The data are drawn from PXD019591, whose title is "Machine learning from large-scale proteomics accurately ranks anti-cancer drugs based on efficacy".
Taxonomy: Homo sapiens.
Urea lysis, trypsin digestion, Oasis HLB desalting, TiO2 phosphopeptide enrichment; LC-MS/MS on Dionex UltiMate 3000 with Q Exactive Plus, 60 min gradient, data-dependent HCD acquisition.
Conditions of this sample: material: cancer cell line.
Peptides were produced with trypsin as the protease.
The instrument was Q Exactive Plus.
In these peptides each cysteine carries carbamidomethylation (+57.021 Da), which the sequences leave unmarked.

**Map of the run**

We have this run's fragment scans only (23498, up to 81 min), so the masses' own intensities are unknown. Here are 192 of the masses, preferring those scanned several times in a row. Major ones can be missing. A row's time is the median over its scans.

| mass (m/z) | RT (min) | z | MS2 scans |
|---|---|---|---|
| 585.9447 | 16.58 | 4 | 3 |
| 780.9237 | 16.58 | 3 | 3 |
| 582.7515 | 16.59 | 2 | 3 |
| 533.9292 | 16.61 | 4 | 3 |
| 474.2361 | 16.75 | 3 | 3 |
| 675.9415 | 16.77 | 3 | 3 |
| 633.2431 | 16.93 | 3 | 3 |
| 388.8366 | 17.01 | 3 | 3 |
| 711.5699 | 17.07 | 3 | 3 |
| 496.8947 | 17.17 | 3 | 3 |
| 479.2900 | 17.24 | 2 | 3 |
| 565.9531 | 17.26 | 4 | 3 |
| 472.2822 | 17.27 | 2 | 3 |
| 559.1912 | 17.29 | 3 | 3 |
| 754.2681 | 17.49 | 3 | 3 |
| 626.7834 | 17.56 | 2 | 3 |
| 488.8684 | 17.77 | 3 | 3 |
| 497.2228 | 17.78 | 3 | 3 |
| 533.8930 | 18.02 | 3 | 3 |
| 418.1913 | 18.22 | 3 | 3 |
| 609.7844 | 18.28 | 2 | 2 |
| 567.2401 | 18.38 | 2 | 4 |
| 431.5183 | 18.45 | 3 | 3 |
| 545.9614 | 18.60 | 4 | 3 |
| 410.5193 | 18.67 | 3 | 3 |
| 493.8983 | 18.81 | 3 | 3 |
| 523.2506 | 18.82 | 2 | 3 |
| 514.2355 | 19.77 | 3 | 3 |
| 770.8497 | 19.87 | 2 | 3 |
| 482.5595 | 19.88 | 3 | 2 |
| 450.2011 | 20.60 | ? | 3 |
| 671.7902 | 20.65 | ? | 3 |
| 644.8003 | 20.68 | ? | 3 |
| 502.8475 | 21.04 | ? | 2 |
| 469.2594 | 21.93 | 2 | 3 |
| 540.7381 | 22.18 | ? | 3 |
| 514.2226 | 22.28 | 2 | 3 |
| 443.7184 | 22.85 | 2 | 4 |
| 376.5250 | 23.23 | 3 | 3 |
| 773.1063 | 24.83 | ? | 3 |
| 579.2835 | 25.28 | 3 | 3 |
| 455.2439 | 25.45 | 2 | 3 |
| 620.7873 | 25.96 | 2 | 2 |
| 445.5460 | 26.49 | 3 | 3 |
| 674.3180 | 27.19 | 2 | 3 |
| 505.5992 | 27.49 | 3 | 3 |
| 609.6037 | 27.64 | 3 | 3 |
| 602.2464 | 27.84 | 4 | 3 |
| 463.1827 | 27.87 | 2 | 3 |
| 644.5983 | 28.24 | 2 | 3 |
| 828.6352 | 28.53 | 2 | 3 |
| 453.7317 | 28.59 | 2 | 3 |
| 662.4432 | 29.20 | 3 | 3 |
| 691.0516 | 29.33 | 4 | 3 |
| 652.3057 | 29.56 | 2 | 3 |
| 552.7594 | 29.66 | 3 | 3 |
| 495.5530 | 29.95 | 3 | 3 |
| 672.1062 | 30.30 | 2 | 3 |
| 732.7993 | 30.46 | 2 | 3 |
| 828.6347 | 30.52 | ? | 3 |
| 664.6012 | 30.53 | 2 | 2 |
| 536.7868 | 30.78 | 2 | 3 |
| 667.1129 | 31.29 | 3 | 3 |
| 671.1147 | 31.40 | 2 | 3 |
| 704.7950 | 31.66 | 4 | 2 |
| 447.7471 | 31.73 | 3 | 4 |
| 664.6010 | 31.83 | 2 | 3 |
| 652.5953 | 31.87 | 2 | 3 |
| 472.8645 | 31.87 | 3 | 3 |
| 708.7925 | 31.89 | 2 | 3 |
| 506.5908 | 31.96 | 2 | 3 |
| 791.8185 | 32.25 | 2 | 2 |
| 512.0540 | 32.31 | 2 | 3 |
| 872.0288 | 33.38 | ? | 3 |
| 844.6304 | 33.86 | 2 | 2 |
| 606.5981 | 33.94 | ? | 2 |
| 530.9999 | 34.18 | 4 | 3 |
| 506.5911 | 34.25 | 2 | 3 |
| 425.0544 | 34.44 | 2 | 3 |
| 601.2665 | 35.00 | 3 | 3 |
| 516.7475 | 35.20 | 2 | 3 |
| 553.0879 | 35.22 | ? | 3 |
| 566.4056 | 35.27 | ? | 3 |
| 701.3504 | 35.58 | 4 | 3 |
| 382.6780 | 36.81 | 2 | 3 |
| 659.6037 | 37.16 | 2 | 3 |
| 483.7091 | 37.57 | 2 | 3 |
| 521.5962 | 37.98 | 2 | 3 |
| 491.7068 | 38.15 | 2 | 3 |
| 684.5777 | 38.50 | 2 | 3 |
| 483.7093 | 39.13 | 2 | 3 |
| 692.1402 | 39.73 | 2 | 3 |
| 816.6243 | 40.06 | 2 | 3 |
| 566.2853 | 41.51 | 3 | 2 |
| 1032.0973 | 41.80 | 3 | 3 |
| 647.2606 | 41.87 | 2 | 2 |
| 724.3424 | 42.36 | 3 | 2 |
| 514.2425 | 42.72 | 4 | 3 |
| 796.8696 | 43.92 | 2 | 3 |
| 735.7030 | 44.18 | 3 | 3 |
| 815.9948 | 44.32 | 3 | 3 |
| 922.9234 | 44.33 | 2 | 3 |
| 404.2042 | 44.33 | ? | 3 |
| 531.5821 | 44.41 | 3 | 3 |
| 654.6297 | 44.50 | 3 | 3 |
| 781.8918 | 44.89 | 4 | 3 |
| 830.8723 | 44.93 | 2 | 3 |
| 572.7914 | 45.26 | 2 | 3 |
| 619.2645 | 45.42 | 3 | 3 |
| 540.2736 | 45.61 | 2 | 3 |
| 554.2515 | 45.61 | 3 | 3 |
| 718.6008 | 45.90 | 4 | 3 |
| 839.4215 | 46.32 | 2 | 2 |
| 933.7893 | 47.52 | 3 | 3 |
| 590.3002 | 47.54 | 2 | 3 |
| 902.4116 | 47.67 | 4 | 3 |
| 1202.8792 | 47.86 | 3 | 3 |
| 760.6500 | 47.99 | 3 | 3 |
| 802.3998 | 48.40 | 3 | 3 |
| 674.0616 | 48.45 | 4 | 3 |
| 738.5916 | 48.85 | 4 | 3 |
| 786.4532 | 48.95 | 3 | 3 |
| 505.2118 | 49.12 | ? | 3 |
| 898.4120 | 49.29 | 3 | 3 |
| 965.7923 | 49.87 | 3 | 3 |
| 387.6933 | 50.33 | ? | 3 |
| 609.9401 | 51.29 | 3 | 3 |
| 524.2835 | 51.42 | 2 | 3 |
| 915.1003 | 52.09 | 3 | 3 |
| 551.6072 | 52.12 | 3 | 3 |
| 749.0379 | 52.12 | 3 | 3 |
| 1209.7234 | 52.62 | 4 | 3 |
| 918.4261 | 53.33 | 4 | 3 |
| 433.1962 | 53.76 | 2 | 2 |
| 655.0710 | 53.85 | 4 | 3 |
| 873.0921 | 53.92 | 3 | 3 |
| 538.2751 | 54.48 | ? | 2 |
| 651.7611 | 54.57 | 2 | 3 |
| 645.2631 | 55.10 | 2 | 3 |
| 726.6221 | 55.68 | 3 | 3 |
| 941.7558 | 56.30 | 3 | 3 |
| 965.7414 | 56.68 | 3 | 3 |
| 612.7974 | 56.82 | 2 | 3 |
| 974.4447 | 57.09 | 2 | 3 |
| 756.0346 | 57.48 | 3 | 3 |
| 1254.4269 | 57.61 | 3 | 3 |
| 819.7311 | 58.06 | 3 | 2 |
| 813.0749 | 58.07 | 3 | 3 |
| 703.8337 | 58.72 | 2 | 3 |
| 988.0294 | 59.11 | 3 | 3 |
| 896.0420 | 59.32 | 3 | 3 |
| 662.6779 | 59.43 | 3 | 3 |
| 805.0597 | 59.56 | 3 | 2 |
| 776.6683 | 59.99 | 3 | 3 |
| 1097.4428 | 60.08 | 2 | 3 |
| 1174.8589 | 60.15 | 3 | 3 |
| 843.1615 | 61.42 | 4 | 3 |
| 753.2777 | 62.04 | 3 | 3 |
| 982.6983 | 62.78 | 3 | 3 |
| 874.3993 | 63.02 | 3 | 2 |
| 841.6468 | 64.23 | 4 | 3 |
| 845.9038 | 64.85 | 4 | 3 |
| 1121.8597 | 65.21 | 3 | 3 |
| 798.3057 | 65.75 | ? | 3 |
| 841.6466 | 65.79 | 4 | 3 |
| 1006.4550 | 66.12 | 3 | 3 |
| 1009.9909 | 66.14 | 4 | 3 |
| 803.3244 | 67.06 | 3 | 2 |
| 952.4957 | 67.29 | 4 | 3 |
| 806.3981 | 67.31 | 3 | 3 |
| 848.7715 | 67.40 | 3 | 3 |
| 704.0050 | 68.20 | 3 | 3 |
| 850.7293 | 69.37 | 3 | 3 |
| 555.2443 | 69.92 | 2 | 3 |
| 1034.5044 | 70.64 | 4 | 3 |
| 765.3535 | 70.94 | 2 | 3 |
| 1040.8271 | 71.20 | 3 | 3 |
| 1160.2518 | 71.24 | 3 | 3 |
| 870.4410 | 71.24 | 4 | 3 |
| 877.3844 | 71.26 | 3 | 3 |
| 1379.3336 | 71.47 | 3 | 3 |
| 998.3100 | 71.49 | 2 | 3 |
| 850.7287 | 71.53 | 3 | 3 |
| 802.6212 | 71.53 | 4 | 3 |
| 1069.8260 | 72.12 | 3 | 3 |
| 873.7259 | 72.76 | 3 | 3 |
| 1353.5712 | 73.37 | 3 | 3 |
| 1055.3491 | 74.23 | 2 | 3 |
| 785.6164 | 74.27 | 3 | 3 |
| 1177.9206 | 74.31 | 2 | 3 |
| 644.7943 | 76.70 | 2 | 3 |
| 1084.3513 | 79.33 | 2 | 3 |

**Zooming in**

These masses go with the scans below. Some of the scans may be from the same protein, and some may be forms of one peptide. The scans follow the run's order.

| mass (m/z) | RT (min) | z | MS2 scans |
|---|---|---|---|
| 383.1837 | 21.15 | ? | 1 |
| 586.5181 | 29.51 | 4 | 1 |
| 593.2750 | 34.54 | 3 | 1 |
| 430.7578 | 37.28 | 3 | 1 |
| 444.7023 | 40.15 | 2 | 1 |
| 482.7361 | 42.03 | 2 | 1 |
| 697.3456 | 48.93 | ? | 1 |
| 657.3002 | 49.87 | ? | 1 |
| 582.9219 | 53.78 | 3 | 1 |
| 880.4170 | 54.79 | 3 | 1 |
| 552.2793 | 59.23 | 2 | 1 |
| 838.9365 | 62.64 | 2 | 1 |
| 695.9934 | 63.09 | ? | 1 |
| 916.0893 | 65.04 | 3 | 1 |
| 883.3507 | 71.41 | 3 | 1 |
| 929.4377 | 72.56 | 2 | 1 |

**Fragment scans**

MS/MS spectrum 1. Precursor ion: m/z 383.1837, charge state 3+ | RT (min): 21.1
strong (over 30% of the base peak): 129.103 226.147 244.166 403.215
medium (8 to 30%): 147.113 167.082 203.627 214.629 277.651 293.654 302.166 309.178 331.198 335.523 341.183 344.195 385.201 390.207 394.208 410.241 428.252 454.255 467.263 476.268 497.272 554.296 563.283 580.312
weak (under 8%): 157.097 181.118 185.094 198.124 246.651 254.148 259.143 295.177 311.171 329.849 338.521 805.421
Suggested sequence: LPSSPAS[Phospho]PSPK
ID confidence: uncertain
Next best: LPSS[Phospho]PASPSPK, outside chance; LPS[Phospho]SPASPSPK, outside chance
Protein: Band 4.1-like protein 1 (EPB41L1, Q9H4G0)
Assignments, taking the likeliest candidate: 147.113 = y1+; 244.166 = y2+; 331.198 = y3+; 428.252 = y4+; 214.629 = y4++; 129.103 = y1-H2O+; 157.097 = y3-H2O++; 410.241 = y4-H2O+; 497.272 = y5-H3PO4+

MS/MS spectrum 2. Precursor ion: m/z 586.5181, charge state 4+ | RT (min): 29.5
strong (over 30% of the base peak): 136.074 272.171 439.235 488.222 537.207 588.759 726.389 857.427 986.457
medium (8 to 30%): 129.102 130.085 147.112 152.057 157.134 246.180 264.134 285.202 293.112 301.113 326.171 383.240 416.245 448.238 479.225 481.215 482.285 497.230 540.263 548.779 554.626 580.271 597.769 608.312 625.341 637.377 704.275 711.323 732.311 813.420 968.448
Suggested sequence: RKS[Phospho]QVNGEAGSYEMTNQHVK
ID confidence: probable
Next best: RKSQVNGEAGS[Phospho]YEMTNQHVK, outside chance
Protein: CTD small phosphatase-like protein 2 (CTDSPL2, Q05D32)
Assignments, taking the likeliest candidate: 147.112 = y1+; 246.180 = y2+; 383.240 = y3+; 625.341 = y5+; 726.389 = y6+; 857.427 = y7+; 986.457 = y8+; 285.202 = b2+; 597.769 = b11++; 129.102 = y1-H2O+; 130.085 = y1-NH3+; 608.312 = y5-NH3+; 968.448 = y8-H2O+; 482.285 = b4-H3PO4+; 481.215 = b8-H2O++; 548.779 = b11-H3PO4++; 588.759 = b11-H2O++; 293.112 = int YE; 301.113 = int NGE; 136.074 = Y immonium

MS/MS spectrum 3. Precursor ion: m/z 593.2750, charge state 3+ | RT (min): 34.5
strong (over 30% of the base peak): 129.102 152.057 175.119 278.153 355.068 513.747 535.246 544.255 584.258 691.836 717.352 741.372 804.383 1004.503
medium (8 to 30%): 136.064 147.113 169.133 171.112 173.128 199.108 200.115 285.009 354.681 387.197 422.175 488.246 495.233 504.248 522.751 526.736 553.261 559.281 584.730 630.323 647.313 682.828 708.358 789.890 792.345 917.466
Suggested sequence: TPVAS[Phospho]THSISSAATPDR
ID confidence: probable
Next best: TPVAST[Phospho]HSISSAATPDR, outside chance
Protein: MAP/microtubule affinity-regulating kinase 3 (MARK3, P27448)
Assignments, taking the likeliest candidate: 175.119 = y1+; 387.197 = y3+; 488.246 = y4+; 559.281 = y5+; 630.323 = y6+; 717.352 = y7+; 804.383 = y8+; 917.466 = y9+; 1004.503 = y10+; 199.108 = b2+; 691.836 = y14-H3PO4++; 741.372 = y15-H3PO4++; 789.890 = y16-H3PO4++; 422.175 = b8-H2O++; 171.112 = a2+

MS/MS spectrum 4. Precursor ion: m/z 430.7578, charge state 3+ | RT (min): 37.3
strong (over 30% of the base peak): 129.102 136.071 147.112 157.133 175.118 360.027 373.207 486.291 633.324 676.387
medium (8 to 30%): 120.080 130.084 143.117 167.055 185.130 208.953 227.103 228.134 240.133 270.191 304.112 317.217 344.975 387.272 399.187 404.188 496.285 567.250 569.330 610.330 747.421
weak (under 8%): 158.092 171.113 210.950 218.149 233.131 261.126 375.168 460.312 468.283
Suggested sequence: none found

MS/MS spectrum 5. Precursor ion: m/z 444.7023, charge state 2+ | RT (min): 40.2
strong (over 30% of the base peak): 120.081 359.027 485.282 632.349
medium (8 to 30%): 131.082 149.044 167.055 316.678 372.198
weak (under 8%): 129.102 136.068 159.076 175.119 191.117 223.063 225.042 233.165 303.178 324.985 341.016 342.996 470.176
Suggested sequence: SAFLS[Phospho]QR
ID confidence: secure
Protein: Nuclear pore complex protein Nup214 (NUP214, P35658)
Assignments: 175.119 = y1+; 303.178 = y2+; 470.176 = y3+; 159.076 = b2+; 372.198 = y3-H3PO4+; 485.282 = y4-H3PO4+; 632.349 = y5-H3PO4+; 316.678 = y5-H3PO4++; 131.082 = a2+; 120.081 = F immonium

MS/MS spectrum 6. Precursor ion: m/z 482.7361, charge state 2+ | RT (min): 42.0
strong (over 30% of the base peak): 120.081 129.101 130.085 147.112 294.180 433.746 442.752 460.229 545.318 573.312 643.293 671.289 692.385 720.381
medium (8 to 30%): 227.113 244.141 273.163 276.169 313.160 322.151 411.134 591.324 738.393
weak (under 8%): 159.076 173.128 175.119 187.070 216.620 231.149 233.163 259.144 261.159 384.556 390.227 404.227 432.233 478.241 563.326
Suggested sequence: SRS[Phospho]FIFK
ID confidence: probable
Protein: Dual adapter for phosphotyrosine and 3-phosphotyrosine and 3-phosphoinositide (DAPP1, Q9UN19)
Assignments: 147.112 = y1+; 294.180 = y2+; 244.141 = b2+; 411.134 = b3+; 671.289 = b5+; 129.101 = y1-H2O+; 130.085 = y1-NH3+; 276.169 = y2-H2O+; 390.227 = y6-H3PO4++; 227.113 = b2-NH3+; 313.160 = b3-H3PO4+; 460.229 = b4-H3PO4+; 573.312 = b5-H3PO4+; 720.381 = b6-H3PO4+; 643.293 = a5+; 433.746 = precursor-H3PO4++; 233.163 = int FI-CO; 261.159 = int FI; 120.081 = F immonium

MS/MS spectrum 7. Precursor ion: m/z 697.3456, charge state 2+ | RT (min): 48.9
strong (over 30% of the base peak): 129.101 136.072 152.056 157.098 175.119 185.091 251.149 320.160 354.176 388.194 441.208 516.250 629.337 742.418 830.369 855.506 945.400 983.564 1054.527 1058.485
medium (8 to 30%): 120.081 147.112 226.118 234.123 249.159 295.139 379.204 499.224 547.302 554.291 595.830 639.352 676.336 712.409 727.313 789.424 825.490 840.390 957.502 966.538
Suggested sequence: SPQQLLLQGS[Phospho]SR
ID confidence: uncertain
Next best: SPQQLLLQGSS[Phospho]R, uncertain
Protein: Protein unc-13 homolog B (UNC13B, O14795)
Assignments, taking the likeliest candidate: 175.119 = y1+; 727.313 = y6+; 840.390 = y7+; 185.091 = b2+; 441.208 = b4+; 554.291 = b5+; 388.194 = y4-H3PO4+; 516.250 = y5-H3PO4+; 629.337 = y6-H3PO4+; 742.418 = y7-H3PO4+; 855.506 = y8-H3PO4+; 983.564 = y9-H3PO4+; 295.139 = b3-H2O+; 157.098 = a2+; 354.176 = int PQQ

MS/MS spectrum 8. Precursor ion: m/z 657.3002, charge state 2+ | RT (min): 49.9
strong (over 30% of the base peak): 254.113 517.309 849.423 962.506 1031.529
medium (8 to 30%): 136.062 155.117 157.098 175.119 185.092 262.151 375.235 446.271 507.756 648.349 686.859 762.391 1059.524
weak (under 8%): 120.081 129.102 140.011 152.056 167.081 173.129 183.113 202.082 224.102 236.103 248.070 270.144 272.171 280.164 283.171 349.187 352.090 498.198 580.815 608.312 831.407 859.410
Suggested sequence: SPS[Phospho]ISNMAALSR
ID confidence: probable
Protein: Anaphase-promoting complex subunit 1 (ANAPC1, Q9H1A4)
Assignments: 175.119 = y1+; 262.151 = y2+; 375.235 = y3+; 446.271 = y4+; 517.309 = y5+; 648.349 = y6+; 762.391 = y7+; 849.423 = y8+; 962.506 = y9+; 185.092 = b2+; 352.090 = b3+; 831.407 = y8-H2O+; 1031.529 = y10-H3PO4+; 167.081 = b2-H2O+; 254.113 = b3-H3PO4+; 157.098 = a2+; 608.312 = precursor-H3PO4++; 202.082 = int SN

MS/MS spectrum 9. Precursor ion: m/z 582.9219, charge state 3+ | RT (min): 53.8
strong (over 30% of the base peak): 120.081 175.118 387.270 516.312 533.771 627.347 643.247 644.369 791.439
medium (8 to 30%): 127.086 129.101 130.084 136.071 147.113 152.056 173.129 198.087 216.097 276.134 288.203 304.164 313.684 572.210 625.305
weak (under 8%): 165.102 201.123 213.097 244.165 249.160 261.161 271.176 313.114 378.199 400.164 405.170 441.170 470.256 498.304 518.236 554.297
Suggested sequence: AMS[Phospho]QDGASQFQEVIR
ID confidence: probable
Next best: AMSQDGAS[Phospho]QFQEVIR, outside chance
Protein: UTP--glucose-1-phosphate uridylyltransferase (UGP2, Q16851)
Assignments, taking the likeliest candidate: 175.118 = y1+; 288.203 = y2+; 387.270 = y3+; 516.312 = y4+; 644.369 = y5+; 791.439 = y6+; 625.305 = y11++; 271.176 = y2-NH3+; 498.304 = y4-H2O+; 627.347 = y5-NH3+; 313.684 = y5-H2O++; 400.164 = b4-H3PO4+; 572.210 = b6-H3PO4+; 643.247 = b7-H3PO4+; 198.087 = int SQ-H2O; 216.097 = int SQ; 276.134 = int QF; 470.256 = int QEVI; 120.081 = F immonium

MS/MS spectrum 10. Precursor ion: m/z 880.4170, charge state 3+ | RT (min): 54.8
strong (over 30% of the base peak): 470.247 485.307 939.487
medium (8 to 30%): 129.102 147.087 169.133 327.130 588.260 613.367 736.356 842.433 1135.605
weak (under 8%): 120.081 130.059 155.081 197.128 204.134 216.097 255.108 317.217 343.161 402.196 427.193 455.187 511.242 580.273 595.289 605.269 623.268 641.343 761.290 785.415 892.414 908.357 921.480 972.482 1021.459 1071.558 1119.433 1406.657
Suggested sequence: GDLGPAS[Phospho]PSQELGSQPVPGGDGAPALGK
ID confidence: favoured
Next best: GDLGPASPS[Phospho]QELGSQPVPGGDGAPALGK, outside chance
Protein: Taperin (TPRN, Q4KMQ1)
Assignments, taking the likeliest candidate: 204.134 = y2+; 317.217 = y3+; 485.307 = y5+; 613.367 = y7+; 785.415 = y9+; 842.433 = y10+; 939.487 = y11+; 470.247 = y11++; 1135.605 = y13+; 343.161 = b4+; 1119.433 = b11+; 129.102 = y1-H2O+; 921.480 = y11-H2O+; 580.273 = b7-H3PO4+; 892.414 = b10-H3PO4+; 1021.459 = b11-H3PO4+; 1406.657 = b15-H3PO4+; 155.081 = int GP; 169.133 = int PV-CO; 197.128 = int PV; 216.097 = int SQ; 327.130 = int PGGD; 455.187 = int PGGDGA

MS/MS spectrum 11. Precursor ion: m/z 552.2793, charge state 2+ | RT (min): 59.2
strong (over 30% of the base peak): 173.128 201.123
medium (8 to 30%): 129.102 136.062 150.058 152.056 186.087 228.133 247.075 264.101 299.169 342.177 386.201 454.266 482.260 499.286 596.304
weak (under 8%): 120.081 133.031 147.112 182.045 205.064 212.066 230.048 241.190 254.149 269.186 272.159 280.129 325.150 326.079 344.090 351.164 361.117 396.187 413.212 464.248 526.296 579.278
Suggested sequence: SLANLNLNNM
ID confidence: secure
Protein: mRNA decay activator protein ZFP36L2 (ZFP36L2, P47974)
Assignments: 150.058 = y1+; 264.101 = y2+; 201.123 = b2+; 272.159 = b3+; 386.201 = b4+; 499.286 = b5+; 247.075 = y2-NH3+; 361.117 = y3-NH3+; 254.149 = b3-H2O+; 482.260 = b5-NH3+; 596.304 = b6-NH3+; 173.128 = a2+; 186.087 = int AN; 228.133 = int NL; 299.169 = int LAN; 342.177 = int NLN; 413.212 = int ANLN

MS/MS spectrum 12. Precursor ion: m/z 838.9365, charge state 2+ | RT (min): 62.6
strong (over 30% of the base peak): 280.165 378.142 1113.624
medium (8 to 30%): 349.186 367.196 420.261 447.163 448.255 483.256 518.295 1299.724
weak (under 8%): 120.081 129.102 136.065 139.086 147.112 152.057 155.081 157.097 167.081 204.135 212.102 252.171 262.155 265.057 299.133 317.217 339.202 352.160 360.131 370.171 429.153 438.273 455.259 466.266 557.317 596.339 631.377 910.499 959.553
Suggested sequence: S[Phospho]PISVPGGSALISNLGK
ID confidence: secure
Protein: Host cell factor 1 (HCFC1, P51610)
Assignments: 147.112 = y1+; 204.135 = y2+; 317.217 = y3+; 518.295 = y5+; 631.377 = y6+; 959.553 = y10+; 1113.624 = y12+; 557.317 = y12++; 1299.724 = y14+; 265.057 = b2+; 378.142 = b3+; 129.102 = y1-H2O+; 167.081 = b2-H3PO4+; 280.165 = b3-H3PO4+; 360.131 = b3-H2O+; 367.196 = b4-H3PO4+; 447.163 = b4-H2O+; 466.266 = b5-H3PO4+; 155.081 = int PG; 212.102 = int PGG; 299.133 = int PGGS; 370.171 = int PGGSA; 483.256 = int PGGSAL

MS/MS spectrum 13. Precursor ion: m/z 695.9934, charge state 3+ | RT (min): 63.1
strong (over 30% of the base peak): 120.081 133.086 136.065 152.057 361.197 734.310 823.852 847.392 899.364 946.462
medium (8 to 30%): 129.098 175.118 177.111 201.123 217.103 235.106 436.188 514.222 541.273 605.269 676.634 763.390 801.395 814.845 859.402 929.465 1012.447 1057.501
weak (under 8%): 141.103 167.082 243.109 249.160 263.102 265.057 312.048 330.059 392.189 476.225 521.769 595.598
Suggested sequence: LDRSS[Phospho]PYIQVLEEDWR
ID confidence: favoured
Next best: LDRS[Phospho]SPYIQVLEEDWR, outside chance
Protein: Caspase recruitment domain-containing protein 9 (CARD9, Q9H257)
Assignments, taking the likeliest candidate: 175.118 = y1+; 361.197 = y2+; 476.225 = y3+; 605.269 = y4+; 734.310 = y5+; 847.392 = y6+; 946.462 = y7+; 899.364 = b7+; 1012.447 = b8+; 1057.501 = y8-NH3+; 541.273 = b5-H3PO4+; 801.395 = b7-H3PO4+; 521.769 = b9-H3PO4++; 201.123 = a2+; 265.057 = int S[Phospho]P

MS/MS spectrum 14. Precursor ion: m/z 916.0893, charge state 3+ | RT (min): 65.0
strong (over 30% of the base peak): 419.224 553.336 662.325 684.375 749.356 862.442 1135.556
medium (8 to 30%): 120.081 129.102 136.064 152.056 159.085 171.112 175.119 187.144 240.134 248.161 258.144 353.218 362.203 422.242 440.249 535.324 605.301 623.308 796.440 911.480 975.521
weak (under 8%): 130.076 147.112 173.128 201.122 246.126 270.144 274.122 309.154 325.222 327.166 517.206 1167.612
Suggested sequence: VASISLPTSCASAGT[Phospho]QCLISGWGNTK
ID confidence: outside chance
Next best: VASISLPTSCAS[Phospho]AGTQCLISGWGNTK, outside chance; VASIS[Phospho]LPTSCASAGTQCLISGWGNTK, outside chance; VASISLPTS[Phospho]CASAGTQCLISGWGNTK, outside chance
Protein: Serine protease 1 (PRSS1, P00760, Bos taurus), a common contaminant, if the peptide is right
Assignments, taking the likeliest candidate: 147.112 = y1+; 248.161 = y2+; 362.203 = y3+; 419.224 = y4+; 605.301 = y5+; 662.325 = y6+; 749.356 = y7+; 862.442 = y8+; 975.521 = y9+; 1135.556 = y10+; 171.112 = b2+; 258.144 = b3+; 129.102 = y1-H2O+; 623.308 = y11-H2O++; 240.134 = b3-H2O+; 353.218 = b4-H2O+; 440.249 = b5-H2O+; 553.336 = b6-H2O+; 173.128 = int SI-CO; 201.122 = int SI; 246.126 = int CL-CO; 274.122 = int CL; 517.206 = int PTSCA

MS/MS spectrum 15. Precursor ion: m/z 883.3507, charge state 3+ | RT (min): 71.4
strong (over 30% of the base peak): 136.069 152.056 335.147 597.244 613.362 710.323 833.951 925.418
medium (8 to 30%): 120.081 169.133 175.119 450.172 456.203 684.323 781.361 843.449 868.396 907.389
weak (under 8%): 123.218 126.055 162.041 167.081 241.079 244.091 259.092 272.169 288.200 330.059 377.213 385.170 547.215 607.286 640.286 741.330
Suggested sequence: LMDETTSESDY[Phospho]EEIGSALFDCR
ID confidence: outside chance
Next best: LMDETTS[Phospho]ESDYEEIGSALFDCR, outside chance; LMDETTSES[Phospho]DYEEIGSALFDCR, outside chance; LMDET[Phospho]TSESDYEEIGSALFDCR, outside chance
Protein: PHD finger protein 11 (PHF11, Q9UIL8), if the peptide is right
Assignments, taking the likeliest candidate: 175.119 = y1+; 335.147 = y2+; 450.172 = y3+; 597.244 = y4+; 710.323 = y5+; 781.361 = y6+; 868.396 = y7+; 925.418 = y8+; 907.389 = b8+; 640.286 = y11-NH3++; 241.079 = int EE-H2O; 259.092 = int EE; 120.081 = F immonium

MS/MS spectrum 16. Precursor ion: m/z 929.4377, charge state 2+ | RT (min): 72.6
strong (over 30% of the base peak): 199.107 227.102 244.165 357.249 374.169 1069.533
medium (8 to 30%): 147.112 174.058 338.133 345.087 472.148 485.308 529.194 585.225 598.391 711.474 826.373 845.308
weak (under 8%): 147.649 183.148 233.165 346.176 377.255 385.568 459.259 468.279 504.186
Suggested sequence: [Acetyl]-MEPEFLY[Phospho]DLLQLPK
ID confidence: secure
Protein: Gamma-parvin (PARVG, Q9HBI0)
Assignments: 147.112 = y1+; 244.165 = y2+; 357.249 = y3+; 485.308 = y4+; 598.391 = y5+; 711.474 = y6+; 1069.533 = y8+; 174.058 = b1+; 529.194 = b4+; 468.279 = y4-NH3+; 199.107 = int EP-CO; 227.102 = int EP; 374.169 = int PEF; 472.148 = int LY[Phospho]D; 504.186 = int FLY[Phospho]; 845.308 = int PEFLY[Phospho]D

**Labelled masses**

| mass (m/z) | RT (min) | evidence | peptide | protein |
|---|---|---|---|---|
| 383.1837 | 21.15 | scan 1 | LPSSPAS[Phospho]PSPK (site uncertain) | EPB41L1 |
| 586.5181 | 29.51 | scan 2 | RKS[Phospho]QVNGEAGSYEMTNQHVK (site uncertain) | CTDSPL2 |
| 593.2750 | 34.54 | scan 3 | TPVAS[Phospho]THSISSAATPDR (site uncertain) | MARK3 |
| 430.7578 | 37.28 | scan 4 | unknown | - |
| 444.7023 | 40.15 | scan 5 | SAFLS[Phospho]QR | NUP214 |
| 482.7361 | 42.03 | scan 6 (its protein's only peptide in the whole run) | SRS[Phospho]FIFK | DAPP1 (rests on one peptide) |
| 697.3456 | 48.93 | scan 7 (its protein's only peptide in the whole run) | SPQQLLLQGS[Phospho]SR (site uncertain) | UNC13B (rests on one peptide) |
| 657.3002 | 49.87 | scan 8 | SPS[Phospho]ISNMAALSR | ANAPC1 |
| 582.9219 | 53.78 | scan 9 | AMS[Phospho]QDGASQFQEVIR (site uncertain) | UGP2 |
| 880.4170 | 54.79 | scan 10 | GDLGPAS[Phospho]PSQELGSQPVPGGDGAPALGK (site uncertain) | TPRN |
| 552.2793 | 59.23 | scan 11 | SLANLNLNNM | ZFP36L2 |
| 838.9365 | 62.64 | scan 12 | S[Phospho]PISVPGGSALISNLGK | HCFC1 |
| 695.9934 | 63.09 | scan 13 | LDRSS[Phospho]PYIQVLEEDWR (site uncertain) | CARD9 |
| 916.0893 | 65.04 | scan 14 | VASISLPTSCASAGT[Phospho]QCLISGWGNTK (only a guess) | PRSS1 of Bos taurus, a contaminant, if the peptide is right |
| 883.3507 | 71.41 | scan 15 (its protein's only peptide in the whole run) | LMDETTSESDY[Phospho]EEIGSALFDCR (only a guess) | PHF11, if the peptide is right (rests on one peptide) |
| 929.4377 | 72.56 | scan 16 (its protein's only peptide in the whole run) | [Acetyl]-MEPEFLY[Phospho]DLLQLPK | PARVG (rests on one peptide) |